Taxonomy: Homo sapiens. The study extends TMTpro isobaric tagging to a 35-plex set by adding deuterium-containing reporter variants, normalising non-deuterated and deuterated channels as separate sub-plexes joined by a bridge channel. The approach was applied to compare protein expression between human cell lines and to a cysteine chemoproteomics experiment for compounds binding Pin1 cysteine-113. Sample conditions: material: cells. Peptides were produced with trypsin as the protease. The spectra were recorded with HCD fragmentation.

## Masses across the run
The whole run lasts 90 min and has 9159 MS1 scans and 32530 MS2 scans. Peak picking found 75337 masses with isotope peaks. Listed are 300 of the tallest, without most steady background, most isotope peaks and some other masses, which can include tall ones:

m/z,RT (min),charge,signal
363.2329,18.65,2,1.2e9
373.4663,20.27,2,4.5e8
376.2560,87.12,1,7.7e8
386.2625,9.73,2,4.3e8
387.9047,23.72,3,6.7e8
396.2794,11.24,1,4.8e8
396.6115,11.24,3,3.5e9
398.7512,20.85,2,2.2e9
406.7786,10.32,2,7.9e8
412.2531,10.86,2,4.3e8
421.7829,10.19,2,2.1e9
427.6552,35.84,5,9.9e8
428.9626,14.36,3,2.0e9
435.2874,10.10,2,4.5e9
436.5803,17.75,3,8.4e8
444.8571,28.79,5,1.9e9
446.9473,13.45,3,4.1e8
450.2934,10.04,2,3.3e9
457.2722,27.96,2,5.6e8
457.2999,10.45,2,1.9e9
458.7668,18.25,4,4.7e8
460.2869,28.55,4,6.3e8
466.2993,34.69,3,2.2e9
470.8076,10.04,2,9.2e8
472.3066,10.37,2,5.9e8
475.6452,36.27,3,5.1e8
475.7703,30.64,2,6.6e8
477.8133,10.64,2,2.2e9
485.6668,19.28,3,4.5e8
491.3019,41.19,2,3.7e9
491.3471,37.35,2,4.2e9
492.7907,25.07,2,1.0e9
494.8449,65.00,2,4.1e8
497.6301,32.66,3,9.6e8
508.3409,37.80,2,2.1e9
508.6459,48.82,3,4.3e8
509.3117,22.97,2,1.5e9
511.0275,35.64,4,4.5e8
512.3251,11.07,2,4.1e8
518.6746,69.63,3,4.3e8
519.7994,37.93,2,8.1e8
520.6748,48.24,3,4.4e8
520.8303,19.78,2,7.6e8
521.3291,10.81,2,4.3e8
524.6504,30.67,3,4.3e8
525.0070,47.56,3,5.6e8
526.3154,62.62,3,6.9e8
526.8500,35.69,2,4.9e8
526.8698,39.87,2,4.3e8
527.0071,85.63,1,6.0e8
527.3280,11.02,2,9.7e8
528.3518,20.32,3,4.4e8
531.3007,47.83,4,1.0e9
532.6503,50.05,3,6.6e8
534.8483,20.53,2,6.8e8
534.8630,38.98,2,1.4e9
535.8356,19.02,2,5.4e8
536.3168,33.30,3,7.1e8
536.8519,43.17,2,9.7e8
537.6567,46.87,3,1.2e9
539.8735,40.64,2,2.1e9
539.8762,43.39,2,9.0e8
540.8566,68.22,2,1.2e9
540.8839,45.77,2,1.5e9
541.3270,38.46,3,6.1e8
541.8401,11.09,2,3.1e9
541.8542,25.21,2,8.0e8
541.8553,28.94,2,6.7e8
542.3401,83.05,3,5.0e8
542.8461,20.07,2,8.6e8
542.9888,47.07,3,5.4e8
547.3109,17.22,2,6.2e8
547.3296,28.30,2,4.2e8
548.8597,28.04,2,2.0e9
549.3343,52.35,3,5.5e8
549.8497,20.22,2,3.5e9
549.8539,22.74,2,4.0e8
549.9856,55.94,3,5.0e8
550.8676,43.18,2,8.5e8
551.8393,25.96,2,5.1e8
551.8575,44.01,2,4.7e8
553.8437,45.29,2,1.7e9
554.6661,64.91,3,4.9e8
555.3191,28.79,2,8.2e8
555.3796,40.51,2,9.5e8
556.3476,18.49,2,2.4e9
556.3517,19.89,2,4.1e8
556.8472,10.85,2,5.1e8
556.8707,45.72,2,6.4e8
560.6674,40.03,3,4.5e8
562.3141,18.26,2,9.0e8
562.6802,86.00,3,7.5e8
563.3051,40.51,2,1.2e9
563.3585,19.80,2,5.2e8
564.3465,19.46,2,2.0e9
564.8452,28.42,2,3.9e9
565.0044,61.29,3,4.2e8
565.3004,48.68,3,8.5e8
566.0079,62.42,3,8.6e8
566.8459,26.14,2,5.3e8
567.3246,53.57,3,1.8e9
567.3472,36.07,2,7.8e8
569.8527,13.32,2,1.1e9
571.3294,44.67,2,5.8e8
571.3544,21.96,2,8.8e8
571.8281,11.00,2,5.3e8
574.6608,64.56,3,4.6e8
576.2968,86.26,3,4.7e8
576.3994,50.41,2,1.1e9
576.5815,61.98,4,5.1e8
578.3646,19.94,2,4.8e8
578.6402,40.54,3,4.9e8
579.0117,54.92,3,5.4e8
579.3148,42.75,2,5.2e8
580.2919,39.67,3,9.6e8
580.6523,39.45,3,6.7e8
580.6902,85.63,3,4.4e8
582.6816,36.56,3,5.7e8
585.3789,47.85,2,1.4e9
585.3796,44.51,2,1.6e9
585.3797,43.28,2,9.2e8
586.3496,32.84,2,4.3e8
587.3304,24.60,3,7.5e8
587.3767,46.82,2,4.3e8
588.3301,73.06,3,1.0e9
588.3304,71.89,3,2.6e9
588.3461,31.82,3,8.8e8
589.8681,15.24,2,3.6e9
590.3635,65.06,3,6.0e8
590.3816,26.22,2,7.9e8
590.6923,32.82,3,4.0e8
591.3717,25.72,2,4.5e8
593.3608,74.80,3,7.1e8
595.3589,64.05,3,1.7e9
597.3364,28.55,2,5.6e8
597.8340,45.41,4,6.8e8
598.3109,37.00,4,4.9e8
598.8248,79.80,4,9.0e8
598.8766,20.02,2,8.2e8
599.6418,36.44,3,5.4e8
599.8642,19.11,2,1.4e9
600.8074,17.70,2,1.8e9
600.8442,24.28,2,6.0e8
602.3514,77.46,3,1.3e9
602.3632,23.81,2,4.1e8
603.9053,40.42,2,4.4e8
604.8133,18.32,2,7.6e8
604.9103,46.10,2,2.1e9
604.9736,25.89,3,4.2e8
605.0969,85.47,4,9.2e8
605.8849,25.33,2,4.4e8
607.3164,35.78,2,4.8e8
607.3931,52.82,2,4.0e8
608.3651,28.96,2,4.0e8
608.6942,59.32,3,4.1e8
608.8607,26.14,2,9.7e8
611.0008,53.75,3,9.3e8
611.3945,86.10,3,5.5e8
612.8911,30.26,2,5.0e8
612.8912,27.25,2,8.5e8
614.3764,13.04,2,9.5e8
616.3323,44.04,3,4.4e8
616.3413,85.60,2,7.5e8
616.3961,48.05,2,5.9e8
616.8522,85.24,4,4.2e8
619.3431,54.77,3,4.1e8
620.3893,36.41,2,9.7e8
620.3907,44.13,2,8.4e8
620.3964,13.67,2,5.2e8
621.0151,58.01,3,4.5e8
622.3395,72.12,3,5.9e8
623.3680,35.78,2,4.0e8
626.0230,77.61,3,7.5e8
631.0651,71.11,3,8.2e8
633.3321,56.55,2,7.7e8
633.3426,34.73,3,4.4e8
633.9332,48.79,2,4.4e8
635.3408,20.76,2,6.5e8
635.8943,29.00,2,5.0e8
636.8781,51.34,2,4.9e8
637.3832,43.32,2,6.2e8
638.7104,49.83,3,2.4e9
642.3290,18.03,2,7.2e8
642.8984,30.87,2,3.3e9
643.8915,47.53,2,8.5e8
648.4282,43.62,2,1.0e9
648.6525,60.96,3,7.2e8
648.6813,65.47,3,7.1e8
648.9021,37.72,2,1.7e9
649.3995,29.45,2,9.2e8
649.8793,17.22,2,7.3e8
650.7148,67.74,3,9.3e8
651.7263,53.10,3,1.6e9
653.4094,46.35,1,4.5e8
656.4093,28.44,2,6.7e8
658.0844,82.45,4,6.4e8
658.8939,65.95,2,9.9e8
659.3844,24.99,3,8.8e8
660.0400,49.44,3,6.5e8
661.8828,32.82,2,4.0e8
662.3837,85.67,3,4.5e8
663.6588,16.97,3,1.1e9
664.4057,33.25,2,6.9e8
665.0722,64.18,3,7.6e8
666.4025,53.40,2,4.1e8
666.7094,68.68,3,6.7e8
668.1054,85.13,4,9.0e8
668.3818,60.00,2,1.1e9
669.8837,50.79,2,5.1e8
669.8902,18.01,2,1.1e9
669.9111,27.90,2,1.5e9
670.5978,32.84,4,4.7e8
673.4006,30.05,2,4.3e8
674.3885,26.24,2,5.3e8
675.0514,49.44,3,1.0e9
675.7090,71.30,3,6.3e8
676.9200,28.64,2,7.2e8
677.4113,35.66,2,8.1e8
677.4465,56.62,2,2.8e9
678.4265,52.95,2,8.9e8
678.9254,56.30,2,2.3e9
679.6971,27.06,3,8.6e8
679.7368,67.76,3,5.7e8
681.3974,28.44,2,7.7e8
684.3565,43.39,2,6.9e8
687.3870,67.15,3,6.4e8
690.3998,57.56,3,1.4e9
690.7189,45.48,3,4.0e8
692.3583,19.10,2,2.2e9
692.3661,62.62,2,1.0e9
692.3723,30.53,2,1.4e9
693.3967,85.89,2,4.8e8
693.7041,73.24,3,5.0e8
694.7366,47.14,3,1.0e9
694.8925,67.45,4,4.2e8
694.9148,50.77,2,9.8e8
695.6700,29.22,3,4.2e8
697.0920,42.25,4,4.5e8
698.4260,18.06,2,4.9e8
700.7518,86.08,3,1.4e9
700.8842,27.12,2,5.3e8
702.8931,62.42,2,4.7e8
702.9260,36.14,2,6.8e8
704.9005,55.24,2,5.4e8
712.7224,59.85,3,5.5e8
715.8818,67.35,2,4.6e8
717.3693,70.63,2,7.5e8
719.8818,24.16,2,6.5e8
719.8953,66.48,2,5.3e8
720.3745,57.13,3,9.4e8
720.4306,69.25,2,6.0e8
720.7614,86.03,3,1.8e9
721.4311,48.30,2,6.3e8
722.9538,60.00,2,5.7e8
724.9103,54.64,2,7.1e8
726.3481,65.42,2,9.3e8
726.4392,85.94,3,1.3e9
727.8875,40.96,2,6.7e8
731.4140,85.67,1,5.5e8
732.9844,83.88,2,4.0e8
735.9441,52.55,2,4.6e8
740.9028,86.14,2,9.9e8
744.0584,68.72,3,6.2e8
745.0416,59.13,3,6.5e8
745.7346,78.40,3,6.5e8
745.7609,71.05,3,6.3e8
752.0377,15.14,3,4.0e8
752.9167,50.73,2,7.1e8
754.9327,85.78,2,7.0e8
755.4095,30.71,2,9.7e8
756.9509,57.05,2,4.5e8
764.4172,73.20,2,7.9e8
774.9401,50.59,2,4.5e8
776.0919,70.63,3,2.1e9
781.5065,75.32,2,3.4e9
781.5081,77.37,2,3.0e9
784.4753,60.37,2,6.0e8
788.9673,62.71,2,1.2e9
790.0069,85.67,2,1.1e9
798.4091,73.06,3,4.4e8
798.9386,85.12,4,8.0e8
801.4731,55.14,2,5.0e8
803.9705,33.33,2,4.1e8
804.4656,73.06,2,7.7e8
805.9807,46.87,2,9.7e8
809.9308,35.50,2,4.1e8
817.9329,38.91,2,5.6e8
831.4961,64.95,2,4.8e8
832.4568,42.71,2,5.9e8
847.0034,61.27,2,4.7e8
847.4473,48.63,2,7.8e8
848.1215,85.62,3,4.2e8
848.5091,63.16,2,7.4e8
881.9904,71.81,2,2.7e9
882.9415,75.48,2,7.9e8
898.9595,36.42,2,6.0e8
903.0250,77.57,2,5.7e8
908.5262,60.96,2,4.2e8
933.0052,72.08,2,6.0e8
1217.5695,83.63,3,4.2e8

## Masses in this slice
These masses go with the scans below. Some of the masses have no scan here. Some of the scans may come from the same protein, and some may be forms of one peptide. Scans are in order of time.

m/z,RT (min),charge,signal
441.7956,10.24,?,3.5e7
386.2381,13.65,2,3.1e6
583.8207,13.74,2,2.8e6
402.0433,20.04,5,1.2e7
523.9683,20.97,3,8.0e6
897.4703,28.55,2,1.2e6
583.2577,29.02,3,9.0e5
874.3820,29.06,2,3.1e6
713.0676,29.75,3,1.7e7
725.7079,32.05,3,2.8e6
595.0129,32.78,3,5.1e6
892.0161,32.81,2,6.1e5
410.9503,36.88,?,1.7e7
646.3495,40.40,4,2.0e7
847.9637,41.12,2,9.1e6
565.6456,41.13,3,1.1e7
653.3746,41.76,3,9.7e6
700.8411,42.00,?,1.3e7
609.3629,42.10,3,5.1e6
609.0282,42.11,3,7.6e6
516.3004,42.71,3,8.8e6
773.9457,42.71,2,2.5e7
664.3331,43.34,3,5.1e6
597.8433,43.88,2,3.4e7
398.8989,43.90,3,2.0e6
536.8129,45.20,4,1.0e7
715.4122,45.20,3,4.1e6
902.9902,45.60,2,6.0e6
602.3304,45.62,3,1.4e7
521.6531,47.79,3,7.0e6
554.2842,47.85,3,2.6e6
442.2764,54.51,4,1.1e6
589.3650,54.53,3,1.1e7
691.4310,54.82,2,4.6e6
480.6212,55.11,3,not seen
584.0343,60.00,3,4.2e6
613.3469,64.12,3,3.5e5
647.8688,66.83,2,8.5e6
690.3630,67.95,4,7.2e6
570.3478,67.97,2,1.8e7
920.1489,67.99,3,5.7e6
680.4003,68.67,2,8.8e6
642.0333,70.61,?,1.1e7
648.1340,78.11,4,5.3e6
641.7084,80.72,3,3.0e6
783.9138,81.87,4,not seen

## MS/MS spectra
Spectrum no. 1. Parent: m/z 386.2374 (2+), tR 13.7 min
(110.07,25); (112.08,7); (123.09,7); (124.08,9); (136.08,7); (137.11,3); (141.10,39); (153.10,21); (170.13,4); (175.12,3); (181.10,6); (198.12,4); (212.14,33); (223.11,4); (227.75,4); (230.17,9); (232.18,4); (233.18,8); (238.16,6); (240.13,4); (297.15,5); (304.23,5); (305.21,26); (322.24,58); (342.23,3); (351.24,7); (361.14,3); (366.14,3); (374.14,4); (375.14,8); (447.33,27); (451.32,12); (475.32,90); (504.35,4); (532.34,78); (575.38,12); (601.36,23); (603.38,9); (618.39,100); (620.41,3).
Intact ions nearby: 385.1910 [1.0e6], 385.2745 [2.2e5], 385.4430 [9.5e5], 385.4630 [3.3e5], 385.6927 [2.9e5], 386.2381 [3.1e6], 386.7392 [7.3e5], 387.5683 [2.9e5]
Match: unknown

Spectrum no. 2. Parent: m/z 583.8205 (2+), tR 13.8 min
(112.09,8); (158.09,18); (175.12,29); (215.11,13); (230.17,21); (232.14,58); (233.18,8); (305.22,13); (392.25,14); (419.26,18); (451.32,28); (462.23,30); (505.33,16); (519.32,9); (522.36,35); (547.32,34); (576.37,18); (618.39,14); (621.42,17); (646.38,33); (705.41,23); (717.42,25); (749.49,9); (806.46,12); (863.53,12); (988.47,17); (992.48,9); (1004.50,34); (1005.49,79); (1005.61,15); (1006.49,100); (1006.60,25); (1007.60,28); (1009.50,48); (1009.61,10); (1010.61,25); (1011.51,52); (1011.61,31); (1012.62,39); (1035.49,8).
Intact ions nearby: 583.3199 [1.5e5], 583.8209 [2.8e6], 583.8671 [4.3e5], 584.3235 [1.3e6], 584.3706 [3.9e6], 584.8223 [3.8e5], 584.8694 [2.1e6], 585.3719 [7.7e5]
Match: [TMTpro]-SLAETEGR, 99%
Peak identities:
R-NH3 immonium	112.09
y1-NH3	158.09
y1	175.12
y2-NH3	215.11
y2	232.14
cleaved tag	305.22
b1	392.25
y4	462.23
b2	505.33
b3	576.37
b4	705.41
b5	806.46

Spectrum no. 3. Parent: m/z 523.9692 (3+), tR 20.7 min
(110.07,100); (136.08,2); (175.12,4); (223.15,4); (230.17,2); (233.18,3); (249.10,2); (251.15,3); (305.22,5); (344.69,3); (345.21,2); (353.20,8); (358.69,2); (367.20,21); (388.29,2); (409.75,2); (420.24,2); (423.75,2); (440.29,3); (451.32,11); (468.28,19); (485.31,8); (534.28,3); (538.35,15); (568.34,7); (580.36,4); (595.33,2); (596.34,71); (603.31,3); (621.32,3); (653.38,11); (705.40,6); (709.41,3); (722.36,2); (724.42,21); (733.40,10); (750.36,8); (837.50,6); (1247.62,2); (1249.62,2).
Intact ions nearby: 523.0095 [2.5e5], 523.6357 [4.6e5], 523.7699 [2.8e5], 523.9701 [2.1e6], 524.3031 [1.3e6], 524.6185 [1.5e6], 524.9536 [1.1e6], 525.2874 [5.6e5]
Match: [TMTpro]-YQHLADSK[TMTpro], 99%
Peak identities:
H immonium	110.07
Y immonium	136.08
int(HL-CO)	223.15
int(HL)	251.15
cleaved tag	305.22
b3-NH3++	358.69
b3++	367.20
b4++	423.75
a1	440.29
y1	451.32
b1	468.28
y2	538.35
a2	568.34
b2	596.34
y3	653.38
a3	705.40
y4	724.42
b3	733.40
y5	837.50

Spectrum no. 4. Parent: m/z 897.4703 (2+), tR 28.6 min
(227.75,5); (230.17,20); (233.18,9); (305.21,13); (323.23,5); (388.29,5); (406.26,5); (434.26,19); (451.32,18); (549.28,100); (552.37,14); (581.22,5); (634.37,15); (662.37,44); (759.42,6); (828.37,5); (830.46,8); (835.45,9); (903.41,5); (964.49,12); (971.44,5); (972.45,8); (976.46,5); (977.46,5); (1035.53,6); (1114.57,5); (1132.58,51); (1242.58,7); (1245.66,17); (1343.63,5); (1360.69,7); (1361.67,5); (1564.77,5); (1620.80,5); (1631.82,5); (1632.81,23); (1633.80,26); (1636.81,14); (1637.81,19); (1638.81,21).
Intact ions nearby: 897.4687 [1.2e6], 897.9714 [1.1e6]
Match: [TMTpro]-EDLPAEN[Ammonia-loss]GETK[TMTpro], 70%
Peak identities:
cleaved tag	305.21
a1	406.26
b1	434.26
y1	451.32
b2	549.28
y2	552.37
int(PAEN[Ammonia-loss]GE)	581.22
a3	634.37
b3	662.37
b4	759.42
b5	830.46
y5	835.45
y6	964.49
y7	1035.53
y8-H2O	1114.57
y8	1132.58
b9	1242.58
y9	1245.66
b10	1343.63
y10	1360.69

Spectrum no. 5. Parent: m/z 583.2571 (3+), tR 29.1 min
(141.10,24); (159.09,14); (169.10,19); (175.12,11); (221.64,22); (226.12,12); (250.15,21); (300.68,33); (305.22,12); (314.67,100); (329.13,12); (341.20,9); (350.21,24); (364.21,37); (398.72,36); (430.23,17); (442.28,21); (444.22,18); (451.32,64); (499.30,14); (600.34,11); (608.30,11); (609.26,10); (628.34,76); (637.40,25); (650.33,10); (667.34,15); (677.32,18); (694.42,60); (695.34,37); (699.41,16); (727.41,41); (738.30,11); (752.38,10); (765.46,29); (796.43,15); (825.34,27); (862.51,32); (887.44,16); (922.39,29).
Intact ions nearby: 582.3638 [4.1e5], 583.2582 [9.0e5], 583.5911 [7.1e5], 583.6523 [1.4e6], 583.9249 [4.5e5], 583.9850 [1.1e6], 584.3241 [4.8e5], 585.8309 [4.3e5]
Match: [TMTpro]-MDGSMPSEMESSR, 99%
Peak identities:
y1	175.12
cleaved tag	305.22
b3	608.30
y5	609.26
a4	667.34
b4-H2O	677.32
b4	695.34
y6	738.30
y7	825.34
y8	922.39

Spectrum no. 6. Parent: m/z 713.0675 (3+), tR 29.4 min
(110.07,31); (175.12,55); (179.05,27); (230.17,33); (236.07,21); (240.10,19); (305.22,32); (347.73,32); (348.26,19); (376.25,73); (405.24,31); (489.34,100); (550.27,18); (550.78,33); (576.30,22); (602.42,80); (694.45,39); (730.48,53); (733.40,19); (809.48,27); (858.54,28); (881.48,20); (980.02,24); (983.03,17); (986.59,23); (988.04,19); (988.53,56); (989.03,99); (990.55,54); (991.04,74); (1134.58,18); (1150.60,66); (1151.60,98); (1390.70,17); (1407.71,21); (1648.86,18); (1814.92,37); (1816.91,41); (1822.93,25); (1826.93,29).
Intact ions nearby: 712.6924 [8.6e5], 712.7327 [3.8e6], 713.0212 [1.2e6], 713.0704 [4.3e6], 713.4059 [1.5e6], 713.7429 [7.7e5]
Match: [TMTpro]-ALLQQQPEDDSK[TMTpro]R isolated at M+1, 85%
Peak identities:
y1	175.12
cleaved tag	305.22
y3++	347.73
a1	348.26
b1	376.25
y4++	405.24
b2	489.34
b3	602.42
y3	694.45
b4	730.48
y4	809.48
b5	858.54
b6	986.59
y7	1150.60
y7 13C	1151.60

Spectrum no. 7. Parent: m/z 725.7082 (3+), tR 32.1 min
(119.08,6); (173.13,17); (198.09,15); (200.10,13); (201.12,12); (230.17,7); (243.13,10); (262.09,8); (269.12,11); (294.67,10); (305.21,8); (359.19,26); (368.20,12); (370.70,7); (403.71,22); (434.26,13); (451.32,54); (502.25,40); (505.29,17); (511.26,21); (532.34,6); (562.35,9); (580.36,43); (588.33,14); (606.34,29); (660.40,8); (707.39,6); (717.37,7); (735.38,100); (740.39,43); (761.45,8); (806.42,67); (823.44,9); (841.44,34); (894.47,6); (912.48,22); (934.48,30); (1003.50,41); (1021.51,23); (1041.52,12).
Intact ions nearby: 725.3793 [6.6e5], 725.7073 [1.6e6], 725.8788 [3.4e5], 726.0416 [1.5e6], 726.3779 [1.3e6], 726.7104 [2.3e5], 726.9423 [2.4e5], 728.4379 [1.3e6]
Match: [TMTpro]-EATEAQSLEATC[Carbamidomethyl]EK[TMTpro], 99%
Peak identities:
int(SL-CO)	173.13
int(AQ)	200.10
int(SL)	201.12
int(LE)	243.13
int(TC[Carbamidomethyl])	262.09
cleaved tag	305.21
y3++	370.70
b1	434.26
y1	451.32
b2	505.29
y2-H2O	562.35
y2	580.36
b3-H2O	588.33
b3	606.34
a4	707.39
b4-H2O	717.37
b4	735.38
y3	740.39
b5	806.42
y4	841.44
y5-H2O	894.47
y5	912.48
b6	934.48
b7-H2O	1003.50
b7	1021.51
y6	1041.52

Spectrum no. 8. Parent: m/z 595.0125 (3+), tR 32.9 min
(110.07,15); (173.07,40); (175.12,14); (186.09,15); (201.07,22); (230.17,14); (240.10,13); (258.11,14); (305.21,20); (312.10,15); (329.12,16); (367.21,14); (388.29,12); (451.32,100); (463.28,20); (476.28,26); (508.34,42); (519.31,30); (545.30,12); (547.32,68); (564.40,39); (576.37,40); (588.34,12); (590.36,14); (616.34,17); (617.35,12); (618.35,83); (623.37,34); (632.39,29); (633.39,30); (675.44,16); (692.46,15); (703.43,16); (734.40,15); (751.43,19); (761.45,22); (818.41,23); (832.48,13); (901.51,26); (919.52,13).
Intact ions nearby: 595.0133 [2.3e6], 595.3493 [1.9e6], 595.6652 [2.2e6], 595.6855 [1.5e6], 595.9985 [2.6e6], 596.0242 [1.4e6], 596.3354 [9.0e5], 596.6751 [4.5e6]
Match: [TMTpro]-ASLGQASIQN[Deamidated]GK[TMTpro], 99%
Peak identities:
cleaved tag	305.21
y1	451.32
b2	463.28
y6++	476.28
y2	508.34
b3	576.37
y3	623.37
b4	633.39
y4-NH3	734.40
y4	751.43
b5	761.45
b6	832.48
b7-H2O	901.51
b7	919.52

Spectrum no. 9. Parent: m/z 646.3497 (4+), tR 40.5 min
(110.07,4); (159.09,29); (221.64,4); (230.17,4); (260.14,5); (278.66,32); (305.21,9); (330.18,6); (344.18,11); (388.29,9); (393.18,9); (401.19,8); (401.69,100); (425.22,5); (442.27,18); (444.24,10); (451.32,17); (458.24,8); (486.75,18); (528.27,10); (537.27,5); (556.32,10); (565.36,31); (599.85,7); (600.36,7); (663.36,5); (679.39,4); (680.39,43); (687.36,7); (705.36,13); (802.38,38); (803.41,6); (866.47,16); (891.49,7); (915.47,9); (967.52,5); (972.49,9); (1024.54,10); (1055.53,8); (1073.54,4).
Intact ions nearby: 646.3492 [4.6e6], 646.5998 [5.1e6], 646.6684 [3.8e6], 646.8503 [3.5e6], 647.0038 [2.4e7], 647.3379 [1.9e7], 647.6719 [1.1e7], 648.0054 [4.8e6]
Match: [TMTpro]-YLHVRPQPLAGEDPPAYQAR, 55%
Peak identities:
H immonium	110.07
cleaved tag	305.21
y4	537.27
b7++	599.85
b7++ 13C	600.36
y6	705.36
Probable co-eluting peptide: [TMTpro]-HNMDIGTWDNK[TMTpro] (3+), giving y1 451.32, b2 556.32, y2 565.36, y3 680.39, b3 687.36, b4 802.38, y4 866.47, b5 915.47, y5 967.52, b6 972.49, y6 1024.54, b7 1073.54

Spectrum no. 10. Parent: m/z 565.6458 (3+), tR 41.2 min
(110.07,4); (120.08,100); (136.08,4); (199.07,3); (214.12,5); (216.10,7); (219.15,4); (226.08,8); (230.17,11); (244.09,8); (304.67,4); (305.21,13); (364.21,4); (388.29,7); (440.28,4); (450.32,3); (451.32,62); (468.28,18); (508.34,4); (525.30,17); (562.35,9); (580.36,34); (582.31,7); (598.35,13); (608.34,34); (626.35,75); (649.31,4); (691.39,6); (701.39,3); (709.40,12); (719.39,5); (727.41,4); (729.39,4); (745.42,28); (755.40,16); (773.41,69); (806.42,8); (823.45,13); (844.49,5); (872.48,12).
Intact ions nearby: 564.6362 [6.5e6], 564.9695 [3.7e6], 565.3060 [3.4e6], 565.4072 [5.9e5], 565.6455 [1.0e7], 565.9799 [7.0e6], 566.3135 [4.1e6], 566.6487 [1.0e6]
Match: [TMTpro]-YGTFVNEEK[TMTpro], 99%
Peak identities:
F immonium	120.08
Y immonium	136.08
int(VN)	214.12
int(NE-CO)	216.10
int(NE-H2O)	226.08
int(NE)	244.09
cleaved tag	305.21
a1	440.28
y1	451.32
b1	468.28
b2	525.30
y2-H2O	562.35
y2	580.36
a3	598.35
b3-H2O	608.34
b3	626.35
y3-H2O	691.39
y3	709.40
a4	745.42
b4-H2O	755.40
b4	773.41
y4-NH3	806.42
y4	823.45
a5	844.49
b5	872.48

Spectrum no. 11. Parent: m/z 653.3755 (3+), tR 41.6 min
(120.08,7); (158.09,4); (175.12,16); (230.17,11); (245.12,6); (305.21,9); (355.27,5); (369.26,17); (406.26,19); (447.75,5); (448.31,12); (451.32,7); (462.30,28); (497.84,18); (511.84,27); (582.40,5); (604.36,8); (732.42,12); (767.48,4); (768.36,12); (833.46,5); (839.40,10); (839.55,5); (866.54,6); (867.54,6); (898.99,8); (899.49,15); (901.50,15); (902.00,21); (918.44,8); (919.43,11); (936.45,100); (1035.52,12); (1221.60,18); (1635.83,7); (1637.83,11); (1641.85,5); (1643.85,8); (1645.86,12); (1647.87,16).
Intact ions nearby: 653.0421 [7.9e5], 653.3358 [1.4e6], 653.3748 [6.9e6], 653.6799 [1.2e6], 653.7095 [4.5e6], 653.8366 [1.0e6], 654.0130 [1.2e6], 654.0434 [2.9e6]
Match: [TMTpro]-K[TMTpro]WVPAGGSTGFSR, 99%
Peak identities:
F immonium	120.08
y1-NH3	158.09
y1	175.12
y2-NH3	245.12
cleaved tag	305.21
b1++	369.26
b2++	462.30
b3++	511.84
y8	768.36
y9	839.40
y10-H2O	918.44
y10-NH3	919.43
y10	936.45
y11	1035.52
y12	1221.60

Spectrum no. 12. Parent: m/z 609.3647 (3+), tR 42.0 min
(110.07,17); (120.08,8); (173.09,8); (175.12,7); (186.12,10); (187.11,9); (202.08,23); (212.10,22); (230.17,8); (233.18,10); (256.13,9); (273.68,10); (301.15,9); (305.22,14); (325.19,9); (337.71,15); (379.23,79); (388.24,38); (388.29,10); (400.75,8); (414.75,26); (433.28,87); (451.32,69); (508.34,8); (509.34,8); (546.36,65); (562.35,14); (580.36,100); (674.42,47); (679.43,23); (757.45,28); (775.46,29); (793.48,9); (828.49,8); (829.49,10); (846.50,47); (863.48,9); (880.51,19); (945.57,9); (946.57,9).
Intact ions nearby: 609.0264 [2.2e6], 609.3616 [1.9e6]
Match: [TMTpro]-QLQTAVSNVEK[TMTpro] isolated at M+1, 99%
Peak identities:
int(TA)	173.09
int(VS)	187.11
int(SN)	202.08
int(QTA)	301.15
cleaved tag	305.22
y4-H2O++	388.24
b1	433.28
y1	451.32
b2	546.36
y2-H2O	562.35
y2	580.36
b3	674.42
y3	679.43
b4-H2O	757.45
b4	775.46
y4	793.48
b5-H2O	828.49
b5-H2O 13C	829.49
b5	846.50
y5-NH3	863.48
y5	880.51
b6	945.57
b6 13C	946.57

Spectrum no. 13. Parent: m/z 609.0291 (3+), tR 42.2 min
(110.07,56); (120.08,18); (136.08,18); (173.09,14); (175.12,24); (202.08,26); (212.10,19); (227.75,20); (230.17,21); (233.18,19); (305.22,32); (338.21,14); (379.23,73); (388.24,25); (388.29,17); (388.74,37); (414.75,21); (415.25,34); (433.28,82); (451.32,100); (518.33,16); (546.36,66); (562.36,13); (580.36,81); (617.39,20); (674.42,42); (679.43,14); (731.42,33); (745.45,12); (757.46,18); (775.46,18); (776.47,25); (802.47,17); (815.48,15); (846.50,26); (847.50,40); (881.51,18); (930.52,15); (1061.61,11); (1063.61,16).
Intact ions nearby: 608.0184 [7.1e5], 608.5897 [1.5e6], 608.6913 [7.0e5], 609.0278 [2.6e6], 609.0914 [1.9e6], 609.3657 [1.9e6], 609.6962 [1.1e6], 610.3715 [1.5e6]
Match: [TMTpro]-QLQTAVSNVEK[TMTpro], 99%
Peak identities:
int(TA)	173.09
int(SN)	202.08
cleaved tag	305.22
y4-H2O++	388.24
b1	433.28
y1	451.32
b2	546.36
y2-H2O	562.36
y2	580.36
b3	674.42
y3	679.43
b4-H2O	757.46
b4	775.46
b5	846.50

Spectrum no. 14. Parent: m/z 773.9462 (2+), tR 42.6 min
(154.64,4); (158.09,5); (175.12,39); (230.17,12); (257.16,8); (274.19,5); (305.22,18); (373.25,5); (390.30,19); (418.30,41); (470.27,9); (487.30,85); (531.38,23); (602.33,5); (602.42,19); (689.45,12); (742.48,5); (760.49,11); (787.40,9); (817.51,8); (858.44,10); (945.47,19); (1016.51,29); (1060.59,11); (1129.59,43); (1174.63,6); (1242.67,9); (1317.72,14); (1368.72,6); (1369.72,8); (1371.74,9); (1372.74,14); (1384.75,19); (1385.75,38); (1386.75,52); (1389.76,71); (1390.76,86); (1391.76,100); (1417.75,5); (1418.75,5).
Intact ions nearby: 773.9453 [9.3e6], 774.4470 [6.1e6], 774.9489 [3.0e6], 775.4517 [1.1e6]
Match: [TMTpro]-LLASAGQDNVVR, 99%
Peak identities:
y1-NH3	158.09
y1	175.12
y2-NH3	257.16
y2	274.19
cleaved tag	305.22
y3	373.25
a1	390.30
b1	418.30
y4-NH3	470.27
y4	487.30
b2	531.38
y5	602.33
b3	602.42
b4	689.45
b5-H2O	742.48
b5	760.49
y7	787.40
b6	817.51
y8	858.44
y9	945.47
y10	1016.51
b8	1060.59
y11	1129.59
b9	1174.63

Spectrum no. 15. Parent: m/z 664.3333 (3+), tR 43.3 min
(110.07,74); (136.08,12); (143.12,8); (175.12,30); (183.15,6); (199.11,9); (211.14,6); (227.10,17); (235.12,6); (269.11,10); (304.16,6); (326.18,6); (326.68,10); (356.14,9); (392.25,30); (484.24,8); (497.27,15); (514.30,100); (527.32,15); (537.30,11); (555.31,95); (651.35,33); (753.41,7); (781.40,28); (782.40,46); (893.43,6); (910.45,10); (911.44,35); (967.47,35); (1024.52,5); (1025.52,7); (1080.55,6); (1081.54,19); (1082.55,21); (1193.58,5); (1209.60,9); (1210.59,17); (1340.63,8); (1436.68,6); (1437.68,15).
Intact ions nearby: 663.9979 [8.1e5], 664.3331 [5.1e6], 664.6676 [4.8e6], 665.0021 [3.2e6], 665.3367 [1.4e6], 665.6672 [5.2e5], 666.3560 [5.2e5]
Match: [TMTpro]-SYPEEGLEMHPLER, 99%
Peak identities:
H immonium	110.07
Y immonium	136.08
y1	175.12
int(PL-CO)	183.15
int(PE-CO)	199.11
int(PL)	211.14
int(PE)	227.10
int(HP)	235.12
int(MH)	269.11
y2	304.16
y5++	326.18
int(PEE)	356.14
b1	392.25
y4-NH3	497.27
y4	514.30
a2	527.32
b2-H2O	537.30
b2	555.31
y5	651.35
a4	753.41
b4	781.40
y6	782.40
y7-H2O	893.43
b5	910.45
y7	911.44
b6	967.47
y8	1024.52
b7	1080.55
y9	1081.54
y9 13C	1082.55
b8	1209.60
y10	1210.59
b9	1340.63
y12	1436.68

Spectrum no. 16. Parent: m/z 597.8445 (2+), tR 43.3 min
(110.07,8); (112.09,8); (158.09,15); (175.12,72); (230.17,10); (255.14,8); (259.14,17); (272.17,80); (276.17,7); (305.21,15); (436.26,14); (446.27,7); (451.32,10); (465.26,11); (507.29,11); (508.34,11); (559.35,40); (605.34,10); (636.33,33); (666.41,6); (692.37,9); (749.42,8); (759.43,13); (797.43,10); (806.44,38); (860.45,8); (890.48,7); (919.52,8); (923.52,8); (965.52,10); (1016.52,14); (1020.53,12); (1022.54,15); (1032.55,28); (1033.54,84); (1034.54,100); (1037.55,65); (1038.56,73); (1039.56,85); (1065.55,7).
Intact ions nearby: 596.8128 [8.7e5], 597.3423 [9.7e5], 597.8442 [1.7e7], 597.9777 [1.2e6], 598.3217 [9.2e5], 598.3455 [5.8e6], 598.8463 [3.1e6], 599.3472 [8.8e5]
Match: [TMTpro]-MAELGLTR, 99%
Peak identities:
R-NH3 immonium	112.09
y1-NH3	158.09
y1	175.12
y2-NH3	259.14
y2	276.17
cleaved tag	305.21
b1	436.26
y4	446.27
b2	507.29
y5	559.35
b3	636.33
b4	749.42
y7	759.43
b5	806.44
b6	919.52

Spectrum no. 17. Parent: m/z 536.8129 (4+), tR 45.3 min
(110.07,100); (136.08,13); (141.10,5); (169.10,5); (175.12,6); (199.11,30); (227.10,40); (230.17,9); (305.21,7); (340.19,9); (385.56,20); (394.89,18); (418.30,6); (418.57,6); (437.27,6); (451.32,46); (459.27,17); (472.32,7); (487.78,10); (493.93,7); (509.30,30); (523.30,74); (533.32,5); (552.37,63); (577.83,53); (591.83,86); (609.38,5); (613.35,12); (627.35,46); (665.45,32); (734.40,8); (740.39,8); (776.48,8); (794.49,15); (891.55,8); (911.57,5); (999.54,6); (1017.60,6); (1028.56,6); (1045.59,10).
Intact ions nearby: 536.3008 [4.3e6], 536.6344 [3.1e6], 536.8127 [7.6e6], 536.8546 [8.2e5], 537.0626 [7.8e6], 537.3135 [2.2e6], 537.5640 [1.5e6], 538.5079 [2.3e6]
Match: [TMTpro]-IDRLDGAHAPELTK[TMTpro], 99%
Peak identities:
H immonium	110.07
int(AP-CO)	141.10
int(AP)	169.10
int(PE-CO)	199.11
int(PE)	227.10
cleaved tag	305.21
int(PEL)	340.19
b8+++	394.89
b1	418.30
b9+++	418.57
y5-H2O++	437.27
y1	451.32
b5++	459.27
b6++	487.78
b11+++	493.93
b7++	523.30
b2	533.32
y2	552.37
b8++	591.83
b9++	627.35
y3	665.45
b11++	740.39
y4-H2O	776.48
y4	794.49
y5	891.55
a7	1017.60
b7	1045.59

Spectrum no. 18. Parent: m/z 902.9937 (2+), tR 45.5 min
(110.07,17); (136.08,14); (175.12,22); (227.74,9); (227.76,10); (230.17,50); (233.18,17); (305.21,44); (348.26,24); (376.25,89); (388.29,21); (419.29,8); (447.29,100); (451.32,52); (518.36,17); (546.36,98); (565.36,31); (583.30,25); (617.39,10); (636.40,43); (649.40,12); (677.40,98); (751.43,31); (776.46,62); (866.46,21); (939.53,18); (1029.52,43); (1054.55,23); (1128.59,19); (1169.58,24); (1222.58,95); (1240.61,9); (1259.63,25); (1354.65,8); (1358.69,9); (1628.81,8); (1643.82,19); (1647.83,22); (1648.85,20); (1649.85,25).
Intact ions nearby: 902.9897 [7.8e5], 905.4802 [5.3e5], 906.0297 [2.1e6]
Match: [TMTpro]-AAVMVYDDANK[TMTpro], 99%
Peak identities:
Y immonium	136.08
cleaved tag	305.21
a1	348.26
b1	376.25
a2	419.29
b2	447.29
y1	451.32
a3	518.36
b3	546.36
y2	565.36
y3	636.40
a4	649.40
b4	677.40
y4	751.43
b5	776.46
y5	866.46
b6	939.53
y6	1029.52
b7	1054.55
y7	1128.59
b8	1169.58
b9	1240.61
y8	1259.63
b10	1354.65
y9	1358.69

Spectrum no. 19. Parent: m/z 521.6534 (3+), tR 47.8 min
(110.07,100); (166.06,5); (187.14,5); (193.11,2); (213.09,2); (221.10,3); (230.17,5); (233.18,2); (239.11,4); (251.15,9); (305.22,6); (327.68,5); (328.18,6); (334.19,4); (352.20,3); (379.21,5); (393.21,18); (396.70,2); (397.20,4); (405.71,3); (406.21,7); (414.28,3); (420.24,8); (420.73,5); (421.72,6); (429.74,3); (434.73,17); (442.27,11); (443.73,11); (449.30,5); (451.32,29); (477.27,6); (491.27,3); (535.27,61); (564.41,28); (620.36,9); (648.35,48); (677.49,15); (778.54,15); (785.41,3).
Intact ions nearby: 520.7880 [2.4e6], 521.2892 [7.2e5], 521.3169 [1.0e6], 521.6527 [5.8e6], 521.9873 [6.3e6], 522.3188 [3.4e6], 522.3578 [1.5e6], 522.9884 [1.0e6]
Match: [TMTpro]-N[Deamidated]DIHTLLK[TMTpro], 99%
Peak identities:
H immonium	110.07
int(HT-H2O)	221.10
int(HT)	239.11
int(IH)	251.15
cleaved tag	305.22
int(IHT-H2O)	334.19
int(IHT)	352.20
b4++	393.21
b1	420.24
b5-H2O++	434.73
b5++	443.73
y5-H2O++	449.30
y1	451.32
b6-H2O++	491.27
b2	535.27
y2	564.41
a3	620.36
b3	648.35
y3	677.49
y4	778.54
b4	785.41

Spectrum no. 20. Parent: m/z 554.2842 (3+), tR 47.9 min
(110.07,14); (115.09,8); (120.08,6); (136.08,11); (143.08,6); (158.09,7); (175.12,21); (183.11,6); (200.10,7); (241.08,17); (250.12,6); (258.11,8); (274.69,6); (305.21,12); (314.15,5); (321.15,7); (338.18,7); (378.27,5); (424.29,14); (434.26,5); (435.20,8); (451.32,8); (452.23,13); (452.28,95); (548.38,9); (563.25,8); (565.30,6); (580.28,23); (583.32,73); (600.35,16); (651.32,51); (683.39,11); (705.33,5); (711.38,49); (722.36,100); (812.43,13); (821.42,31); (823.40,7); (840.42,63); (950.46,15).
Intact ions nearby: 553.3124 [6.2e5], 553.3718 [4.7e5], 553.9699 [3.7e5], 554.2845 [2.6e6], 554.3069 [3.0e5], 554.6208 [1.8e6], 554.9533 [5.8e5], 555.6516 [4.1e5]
Match: [TMTpro]-FMQEVAAQNYR, 99%
Peak identities:
int(AA-CO)	115.09
F immonium	120.08
Y immonium	136.08
int(AA)	143.08
y1-NH3	158.09
y1	175.12
int(AQ)	200.10
int(QE)	258.11
cleaved tag	305.21
int(AQN)	314.15
y2-NH3	321.15
y2	338.18
a1	424.29
y3-NH3	435.20
y3	452.23
b1	452.28
y4-NH3	563.25
y4	580.28
b2	583.32
y5	651.32
a3	683.39
y6-NH3	705.33
b3	711.38
y6	722.36
a4	812.43
y7	821.42
b4-NH3	823.40
b4	840.42
y8	950.46

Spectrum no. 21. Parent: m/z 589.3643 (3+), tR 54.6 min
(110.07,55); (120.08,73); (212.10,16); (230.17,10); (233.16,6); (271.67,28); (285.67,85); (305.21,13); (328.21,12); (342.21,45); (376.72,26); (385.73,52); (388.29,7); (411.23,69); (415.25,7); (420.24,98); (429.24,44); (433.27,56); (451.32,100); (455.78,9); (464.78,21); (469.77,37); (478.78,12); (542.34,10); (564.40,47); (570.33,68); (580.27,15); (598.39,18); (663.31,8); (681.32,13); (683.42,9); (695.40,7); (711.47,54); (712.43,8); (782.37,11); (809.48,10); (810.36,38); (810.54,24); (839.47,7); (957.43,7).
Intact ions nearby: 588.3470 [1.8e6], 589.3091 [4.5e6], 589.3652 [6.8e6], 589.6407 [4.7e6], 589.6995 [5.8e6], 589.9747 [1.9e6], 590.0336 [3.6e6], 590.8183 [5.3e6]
Match: [TMTpro]-QHLSSVVFIK[TMTpro], 99%
Peak identities:
H immonium	110.07
F immonium	120.08
b2++	285.67
cleaved tag	305.21
b3++	342.21
b4-H2O++	376.72
b4++	385.73
b5-H2O++	420.24
b5++	429.24
b1	433.27
y1	451.32
b6-H2O++	469.77
b6++	478.78
y7++	542.34
y2	564.40
b2	570.33
b3	683.42
y3	711.47
y4	810.54
b5-H2O	839.47

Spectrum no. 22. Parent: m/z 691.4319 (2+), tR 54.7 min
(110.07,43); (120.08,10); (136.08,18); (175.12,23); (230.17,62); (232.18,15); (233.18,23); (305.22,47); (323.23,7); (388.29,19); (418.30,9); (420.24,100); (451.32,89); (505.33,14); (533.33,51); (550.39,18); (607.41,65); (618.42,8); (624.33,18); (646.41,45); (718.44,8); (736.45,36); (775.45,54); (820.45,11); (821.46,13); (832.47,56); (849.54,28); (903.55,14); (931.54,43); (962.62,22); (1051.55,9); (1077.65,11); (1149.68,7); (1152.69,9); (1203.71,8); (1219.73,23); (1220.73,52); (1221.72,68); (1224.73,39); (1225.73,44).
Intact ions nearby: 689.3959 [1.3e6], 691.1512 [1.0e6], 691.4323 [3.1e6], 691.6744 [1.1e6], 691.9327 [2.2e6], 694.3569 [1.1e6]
Match: [TMTpro]-DILEGVK[TMTpro], 99%
Peak identities:
cleaved tag	305.22
b1	420.24
y1	451.32
a2	505.33
b2	533.33
y2	550.39
y3	607.41
a3	618.42
b3	646.41
y4-H2O	718.44
y4	736.45
b4	775.45
b5	832.47
y5	849.54
a6	903.55
b6	931.54
y6	962.62

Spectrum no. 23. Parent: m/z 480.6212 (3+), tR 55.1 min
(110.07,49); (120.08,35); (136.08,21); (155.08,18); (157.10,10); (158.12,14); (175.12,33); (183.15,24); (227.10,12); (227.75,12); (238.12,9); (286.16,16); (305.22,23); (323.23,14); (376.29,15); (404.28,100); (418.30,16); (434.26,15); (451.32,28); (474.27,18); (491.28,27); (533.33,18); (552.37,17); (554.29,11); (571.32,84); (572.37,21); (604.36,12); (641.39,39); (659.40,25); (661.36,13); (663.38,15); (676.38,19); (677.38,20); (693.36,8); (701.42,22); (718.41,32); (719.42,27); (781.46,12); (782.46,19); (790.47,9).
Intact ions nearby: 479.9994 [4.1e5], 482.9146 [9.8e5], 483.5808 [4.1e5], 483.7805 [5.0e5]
Match: [TMTpro]-VPASPLPGLER, 99%
Peak identities:
int(PG)	155.08
y1	175.12
y5++	286.16
cleaved tag	305.22
a1	376.29
b1	404.28
y4	474.27
y5-NH3	554.29
y5	571.32
b3	572.37
b4-H2O	641.39
b4	659.40
y7	781.46

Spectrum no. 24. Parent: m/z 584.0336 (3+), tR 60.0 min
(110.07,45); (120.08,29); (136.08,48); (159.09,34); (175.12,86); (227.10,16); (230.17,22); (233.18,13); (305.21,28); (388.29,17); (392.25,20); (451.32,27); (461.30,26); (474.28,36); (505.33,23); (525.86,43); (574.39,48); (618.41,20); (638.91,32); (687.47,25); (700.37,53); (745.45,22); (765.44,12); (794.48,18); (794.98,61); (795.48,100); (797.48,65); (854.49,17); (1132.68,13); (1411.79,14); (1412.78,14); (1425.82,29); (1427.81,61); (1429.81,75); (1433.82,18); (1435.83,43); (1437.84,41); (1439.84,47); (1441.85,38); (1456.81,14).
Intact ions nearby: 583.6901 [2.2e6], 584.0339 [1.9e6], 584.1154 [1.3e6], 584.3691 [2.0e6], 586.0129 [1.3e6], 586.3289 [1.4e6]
Match: [TMTpro]-SIIK[TMTpro]PEWIR, 99%
Peak identities:
W immonium	159.09
y1	175.12
cleaved tag	305.21
b1	392.25
y3	474.28
b2	505.33
b4++	525.86
b5++	574.39
b3	618.41
b6++	638.91
y5	700.37
y6	1132.68

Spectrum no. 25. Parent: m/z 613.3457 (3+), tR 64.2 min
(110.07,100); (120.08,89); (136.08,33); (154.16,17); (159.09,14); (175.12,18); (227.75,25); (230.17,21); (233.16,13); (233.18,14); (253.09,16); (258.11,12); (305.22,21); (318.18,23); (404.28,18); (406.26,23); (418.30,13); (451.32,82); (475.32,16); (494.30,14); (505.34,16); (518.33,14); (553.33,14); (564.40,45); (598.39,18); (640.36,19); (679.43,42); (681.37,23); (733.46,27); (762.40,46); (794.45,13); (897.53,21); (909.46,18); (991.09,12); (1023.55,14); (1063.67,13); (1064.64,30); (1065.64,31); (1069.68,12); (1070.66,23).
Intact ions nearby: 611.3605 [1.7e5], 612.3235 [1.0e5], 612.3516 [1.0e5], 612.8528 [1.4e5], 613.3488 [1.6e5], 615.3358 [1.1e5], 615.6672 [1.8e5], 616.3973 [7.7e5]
Match: unidentified

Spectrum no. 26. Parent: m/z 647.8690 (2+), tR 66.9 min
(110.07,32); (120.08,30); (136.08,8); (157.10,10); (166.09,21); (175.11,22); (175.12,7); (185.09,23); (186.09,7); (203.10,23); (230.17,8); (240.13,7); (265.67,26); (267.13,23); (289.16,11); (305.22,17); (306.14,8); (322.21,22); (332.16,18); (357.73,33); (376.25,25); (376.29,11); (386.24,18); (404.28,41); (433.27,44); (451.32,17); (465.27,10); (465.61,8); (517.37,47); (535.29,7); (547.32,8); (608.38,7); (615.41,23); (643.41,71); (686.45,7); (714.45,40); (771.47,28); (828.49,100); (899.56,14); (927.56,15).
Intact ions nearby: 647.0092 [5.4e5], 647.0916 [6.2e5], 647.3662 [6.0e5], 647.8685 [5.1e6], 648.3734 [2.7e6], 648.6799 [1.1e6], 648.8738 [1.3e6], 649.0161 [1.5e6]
Match: [TMTpro]-AGPLAGGVTTF, 99%
Peak identities:
F immonium	120.08
int(GV)	157.10
y1	166.09
int(TT-CO)	175.11
int(TT-H2O)	185.09
int(AGG)	186.09
int(TT)	203.10
y2	267.13
cleaved tag	305.22
b1	376.25
b2	433.27
a4	615.41
b4	643.41
a5	686.45
b5	714.45
b6	771.47
b7	828.49
a8	899.56
b8	927.56

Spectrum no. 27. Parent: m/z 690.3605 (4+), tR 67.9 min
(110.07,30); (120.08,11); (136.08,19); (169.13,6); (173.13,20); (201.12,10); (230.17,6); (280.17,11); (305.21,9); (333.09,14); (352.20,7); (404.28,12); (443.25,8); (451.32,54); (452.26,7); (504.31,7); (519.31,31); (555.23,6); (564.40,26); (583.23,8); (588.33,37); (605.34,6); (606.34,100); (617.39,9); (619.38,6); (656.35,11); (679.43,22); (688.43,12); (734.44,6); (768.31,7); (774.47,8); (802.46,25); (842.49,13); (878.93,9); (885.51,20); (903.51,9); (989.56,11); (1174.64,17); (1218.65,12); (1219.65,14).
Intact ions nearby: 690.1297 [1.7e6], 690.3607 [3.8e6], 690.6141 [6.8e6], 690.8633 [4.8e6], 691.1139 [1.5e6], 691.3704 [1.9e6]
Match: [TMTpro]-VDSPVTVC[Carbamidomethyl]GDIHGQFYDLK[TMTpro], 90%
Peak identities:
H immonium	110.07
F immonium	120.08
Y immonium	136.08
int(VT-CO)	173.13
int(VT)	201.12
cleaved tag	305.21
int(C[Carbamidomethyl]GD)	333.09
b1	404.28
y1	451.32
b2	519.31
y2	564.40
b3-H2O	588.33
b3	606.34
y8++	656.35
y3	679.43
a5	774.47
b5	802.46
y4	842.49
y12++	878.93
b6-H2O	885.51
b6	903.51
y5	989.56
y7	1174.64

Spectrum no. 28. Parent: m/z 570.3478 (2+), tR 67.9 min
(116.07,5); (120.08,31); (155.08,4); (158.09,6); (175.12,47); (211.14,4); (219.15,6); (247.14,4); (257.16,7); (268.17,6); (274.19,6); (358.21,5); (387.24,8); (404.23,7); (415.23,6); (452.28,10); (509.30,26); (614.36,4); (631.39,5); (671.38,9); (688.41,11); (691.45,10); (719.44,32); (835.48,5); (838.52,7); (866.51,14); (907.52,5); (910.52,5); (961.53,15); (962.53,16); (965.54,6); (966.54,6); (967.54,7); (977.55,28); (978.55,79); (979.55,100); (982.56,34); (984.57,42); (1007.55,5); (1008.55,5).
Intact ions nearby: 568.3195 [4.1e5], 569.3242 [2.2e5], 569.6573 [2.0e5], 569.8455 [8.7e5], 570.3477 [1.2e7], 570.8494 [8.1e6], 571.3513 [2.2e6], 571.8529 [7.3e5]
Match: [TMTpro]-FGPLFVR, 99%
Peak identities:
F immonium	120.08
y1-NH3	158.09
y1	175.12
y2-NH3	257.16
int(GPL)	268.17
y2	274.19
int(PLF)	358.21
y3-NH3	404.23
int(GPLF)	415.23
b1	452.28
b2	509.30
y5-NH3	614.36
y5	631.39
y6-NH3	671.38
y6	688.41
a4	691.45
b4	719.44
a5	838.52
b5	866.51

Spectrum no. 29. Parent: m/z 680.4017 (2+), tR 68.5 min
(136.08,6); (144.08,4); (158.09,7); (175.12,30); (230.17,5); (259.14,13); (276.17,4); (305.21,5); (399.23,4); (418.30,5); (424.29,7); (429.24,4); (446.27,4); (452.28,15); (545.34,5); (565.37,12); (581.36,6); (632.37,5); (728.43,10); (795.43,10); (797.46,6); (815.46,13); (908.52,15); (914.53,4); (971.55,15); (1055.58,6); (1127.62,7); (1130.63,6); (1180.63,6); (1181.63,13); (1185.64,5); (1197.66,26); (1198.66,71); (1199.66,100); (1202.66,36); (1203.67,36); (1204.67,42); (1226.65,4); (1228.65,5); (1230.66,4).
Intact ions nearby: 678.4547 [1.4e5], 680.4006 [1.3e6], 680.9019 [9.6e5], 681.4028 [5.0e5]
Match: [TMTpro]-FLYSVGLTR, 99%
Peak identities:
Y immonium	136.08
y1-NH3	158.09
y1	175.12
y2-NH3	259.14
y2	276.17
cleaved tag	305.21
a1	424.29
y4-NH3	429.24
y4	446.27
b1	452.28
y5	545.34
b2	565.37
y6	632.37
b3	728.43
y7	795.43
b4-H2O	797.46
b4	815.46
y8	908.52
b5	914.53
b6	971.55

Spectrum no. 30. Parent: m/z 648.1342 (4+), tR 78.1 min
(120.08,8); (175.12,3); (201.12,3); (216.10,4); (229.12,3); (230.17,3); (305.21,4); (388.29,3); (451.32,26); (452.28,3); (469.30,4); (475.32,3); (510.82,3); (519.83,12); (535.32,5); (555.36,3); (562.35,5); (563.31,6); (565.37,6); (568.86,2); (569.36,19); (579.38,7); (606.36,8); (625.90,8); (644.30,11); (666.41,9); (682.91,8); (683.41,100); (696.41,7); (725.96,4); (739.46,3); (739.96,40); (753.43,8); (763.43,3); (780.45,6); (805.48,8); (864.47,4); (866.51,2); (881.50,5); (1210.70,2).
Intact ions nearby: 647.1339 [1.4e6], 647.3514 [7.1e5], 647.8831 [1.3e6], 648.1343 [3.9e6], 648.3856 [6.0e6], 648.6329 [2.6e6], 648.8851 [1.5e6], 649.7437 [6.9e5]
Match: [TMTpro]-K[TMTpro]AETVLDLMVTNSQK[TMTpro], 99%
Peak identities:
int(TV)	201.12
int(TN)	216.10
int(LD)	229.12
cleaved tag	305.21
y1	451.32
b3++	469.30
b4-H2O++	510.82
b4++	519.83
y2-NH3	562.35
b5++	569.36
y2	579.38
b6++	625.90
y3	666.41
b7++	683.41
b8++	739.96
y4-NH3	763.43
y4	780.45
b9++	805.48
y5-NH3	864.47
y5	881.50

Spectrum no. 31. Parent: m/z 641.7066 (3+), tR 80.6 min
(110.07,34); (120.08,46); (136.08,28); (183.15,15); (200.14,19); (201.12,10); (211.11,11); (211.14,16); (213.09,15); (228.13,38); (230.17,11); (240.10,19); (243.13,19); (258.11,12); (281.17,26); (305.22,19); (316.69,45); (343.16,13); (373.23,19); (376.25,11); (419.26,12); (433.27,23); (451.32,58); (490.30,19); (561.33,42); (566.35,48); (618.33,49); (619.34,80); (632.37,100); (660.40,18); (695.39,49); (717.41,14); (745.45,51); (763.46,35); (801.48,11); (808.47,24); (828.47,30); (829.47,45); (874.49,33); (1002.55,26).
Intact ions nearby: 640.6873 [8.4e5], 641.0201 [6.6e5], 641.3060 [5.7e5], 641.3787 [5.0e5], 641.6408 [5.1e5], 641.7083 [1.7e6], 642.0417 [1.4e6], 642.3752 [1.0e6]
Match: [TMTpro]-QQALEQLLEDK[TMTpro], 99%
Peak identities:
cleaved tag	305.22
b1	433.27
y1	451.32
b2	561.33
y2	566.35
b3	632.37
y3	695.39
b4	745.45
y4	808.47
b5	874.49
b6	1002.55

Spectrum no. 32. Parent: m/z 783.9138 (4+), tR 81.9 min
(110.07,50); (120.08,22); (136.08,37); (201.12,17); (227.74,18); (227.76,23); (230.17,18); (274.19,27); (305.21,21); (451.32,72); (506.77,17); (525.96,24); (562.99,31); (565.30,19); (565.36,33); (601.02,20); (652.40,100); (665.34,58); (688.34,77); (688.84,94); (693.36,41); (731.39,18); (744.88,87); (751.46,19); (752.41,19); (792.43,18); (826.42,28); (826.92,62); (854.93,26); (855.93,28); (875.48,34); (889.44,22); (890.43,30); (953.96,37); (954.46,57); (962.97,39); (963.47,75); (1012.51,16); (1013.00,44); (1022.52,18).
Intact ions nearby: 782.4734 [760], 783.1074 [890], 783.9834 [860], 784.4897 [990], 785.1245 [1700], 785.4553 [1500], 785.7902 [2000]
Match: [TMTpro]-SASDPIHTFDLYGSEVVTGTVSNK[TMTpro], 99%
Peak identities:
H immonium	110.07
F immonium	120.08
Y immonium	136.08
int(VT)	201.12
cleaved tag	305.21
y1	451.32
b7++	506.77
y2	565.36
y3	652.40
b4	665.34
b10++	688.34
b10++ 13C	688.84
b11++	744.88
y4	751.46
b12++	826.42
b13++	854.93
b6	875.48
b14-H2O++	889.44
b15-H2O++	953.96
b15-H2O++ 13C	954.46
b15++	962.97
b15++ 13C	963.47

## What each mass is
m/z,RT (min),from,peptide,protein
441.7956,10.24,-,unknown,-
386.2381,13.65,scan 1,unknown,-
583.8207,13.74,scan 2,[TMTpro]-SLAETEGR,"KRT10 (or a close relative), a contaminant"
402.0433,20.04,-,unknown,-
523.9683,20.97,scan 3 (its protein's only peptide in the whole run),[TMTpro]-YQHLADSK[TMTpro],"SERPINC1 of Bos taurus, a contaminant (rests on one peptide)"
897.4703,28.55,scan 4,[TMTpro]-EDLPAEN[Ammonia-loss]GETK[TMTpro] (uncertain),"HMGN1, if the peptide is right"
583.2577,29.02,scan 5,[TMTpro]-MDGSMPSEMESSR,MIA2 (or a close relative)
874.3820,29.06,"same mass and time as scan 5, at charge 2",[TMTpro]-MDGSMPSEMESSR,MIA2 (or a close relative)
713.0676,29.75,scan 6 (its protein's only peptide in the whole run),[TMTpro]-ALLQQQPEDDSK[TMTpro]R isolated at M+1,SRP68 (rests on one peptide)
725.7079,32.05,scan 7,[TMTpro]-EATEAQSLEATC[Carbamidomethyl]EK[TMTpro],MIA2 (or a close relative)
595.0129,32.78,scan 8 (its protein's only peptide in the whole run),[TMTpro]-ASLGQASIQN[Deamidated]GK[TMTpro],MARK2 (rests on one peptide)
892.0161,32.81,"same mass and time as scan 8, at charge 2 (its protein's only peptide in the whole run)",[TMTpro]-ASLGQASIQN[Deamidated]GK[TMTpro],MARK2 (rests on one peptide)
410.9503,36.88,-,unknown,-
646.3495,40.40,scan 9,[TMTpro]-YLHVRPQPLAGEDPPAYQAR (uncertain),"RNF31, if the peptide is right"
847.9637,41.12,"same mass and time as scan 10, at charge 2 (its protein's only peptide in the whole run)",[TMTpro]-YGTFVNEEK[TMTpro],NBN (rests on one peptide)
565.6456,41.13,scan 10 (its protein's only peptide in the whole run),[TMTpro]-YGTFVNEEK[TMTpro],NBN (rests on one peptide)
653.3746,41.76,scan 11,[TMTpro]-K[TMTpro]WVPAGGSTGFSR,ENAH
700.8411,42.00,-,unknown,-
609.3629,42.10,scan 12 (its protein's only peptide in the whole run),[TMTpro]-QLQTAVSNVEK[TMTpro] isolated at M+1,CIBAR1 (rests on one peptide)
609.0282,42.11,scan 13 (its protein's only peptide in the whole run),[TMTpro]-QLQTAVSNVEK[TMTpro],CIBAR1 (rests on one peptide)
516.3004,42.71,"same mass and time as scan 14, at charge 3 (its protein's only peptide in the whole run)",[TMTpro]-LLASAGQDNVVR,WDR44 (rests on one peptide)
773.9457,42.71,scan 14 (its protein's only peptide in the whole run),[TMTpro]-LLASAGQDNVVR,WDR44 (rests on one peptide)
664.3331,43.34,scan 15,[TMTpro]-SYPEEGLEMHPLER,IRS1
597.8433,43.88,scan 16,[TMTpro]-MAELGLTR,ASB6
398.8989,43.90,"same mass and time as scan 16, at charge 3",[TMTpro]-MAELGLTR,ASB6
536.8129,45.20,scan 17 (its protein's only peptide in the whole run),[TMTpro]-IDRLDGAHAPELTK[TMTpro],GLRX3 (rests on one peptide)
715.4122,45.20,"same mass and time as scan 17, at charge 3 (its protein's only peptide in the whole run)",[TMTpro]-IDRLDGAHAPELTK[TMTpro],GLRX3 (rests on one peptide)
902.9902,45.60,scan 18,[TMTpro]-AAVMVYDDANK[TMTpro],ENAH
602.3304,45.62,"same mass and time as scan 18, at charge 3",[TMTpro]-AAVMVYDDANK[TMTpro],ENAH
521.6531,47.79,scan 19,[TMTpro]-N[Deamidated]DIHTLLK[TMTpro],EEF1E1
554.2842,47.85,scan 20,[TMTpro]-FMQEVAAQNYR,WDR81
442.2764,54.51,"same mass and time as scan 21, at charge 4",[TMTpro]-QHLSSVVFIK[TMTpro],EEF1E1
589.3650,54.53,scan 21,[TMTpro]-QHLSSVVFIK[TMTpro],EEF1E1
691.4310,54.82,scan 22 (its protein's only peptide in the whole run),[TMTpro]-DILEGVK[TMTpro],RPUSD3 (rests on one peptide)
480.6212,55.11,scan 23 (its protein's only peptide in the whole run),[TMTpro]-VPASPLPGLER,MARK2 (rests on one peptide)
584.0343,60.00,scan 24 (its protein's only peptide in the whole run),[TMTpro]-SIIK[TMTpro]PEWIR,UBE3B (rests on one peptide)
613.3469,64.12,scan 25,unknown,-
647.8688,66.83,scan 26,[TMTpro]-AGPLAGGVTTF,SRC
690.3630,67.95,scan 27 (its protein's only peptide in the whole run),[TMTpro]-VDSPVTVC[Carbamidomethyl]GDIHGQFYDLK[TMTpro],PPP4C (rests on one peptide)
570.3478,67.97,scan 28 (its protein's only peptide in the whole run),[TMTpro]-FGPLFVR,PTCD2 (rests on one peptide)
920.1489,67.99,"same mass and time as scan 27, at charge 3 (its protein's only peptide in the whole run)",[TMTpro]-VDSPVTVC[Carbamidomethyl]GDIHGQFYDLK[TMTpro],PPP4C (rests on one peptide)
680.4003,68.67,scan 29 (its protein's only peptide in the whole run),[TMTpro]-FLYSVGLTR,MTERF1 (rests on one peptide)
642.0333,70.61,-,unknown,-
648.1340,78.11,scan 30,[TMTpro]-K[TMTpro]AETVLDLMVTNSQK[TMTpro],ASB6
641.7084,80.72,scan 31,[TMTpro]-QQALEQLLEDK[TMTpro],RNF31
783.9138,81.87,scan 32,[TMTpro]-SASDPIHTFDLYGSEVVTGTVSNK[TMTpro],WDR81

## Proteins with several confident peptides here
- Scans 5 and 7: 2 peptides of Melanoma inhibitory activity protein 2 (MIA2, Q96PC5). These scans cover residues 728-741 and 1259-1271 of its 1412 residues. Each could also come from a close relative.
- Scans 8 and 23: 2 peptides of Serine/threonine-protein kinase MARK2 (MARK2, Q7KZI7). These scans cover residues 453-463 and 492-503 of its 788 residues.
- Scans 11 and 18: 2 peptides of Protein enabled homolog (ENAH, Q8N8S7). These scans cover residues 11-34 of its 591 residues.
- Scans 16 and 30: 2 peptides of Ankyrin repeat and SOCS box protein 6 (ASB6, Q9NWX5). These scans cover residues 76-83 and 325-339 of its 421 residues.
- Scans 19 and 21: 2 peptides of Eukaryotic translation elongation factor 1 epsilon-1 (EEF1E1, O43324). These scans cover residues 89-96 and 157-166 of its 174 residues.
- Scans 20 and 32: 2 peptides of WD repeat-containing protein 81 (WDR81, Q562E7). These scans cover residues 138-148 and 1867-1890 of its 1941 residues.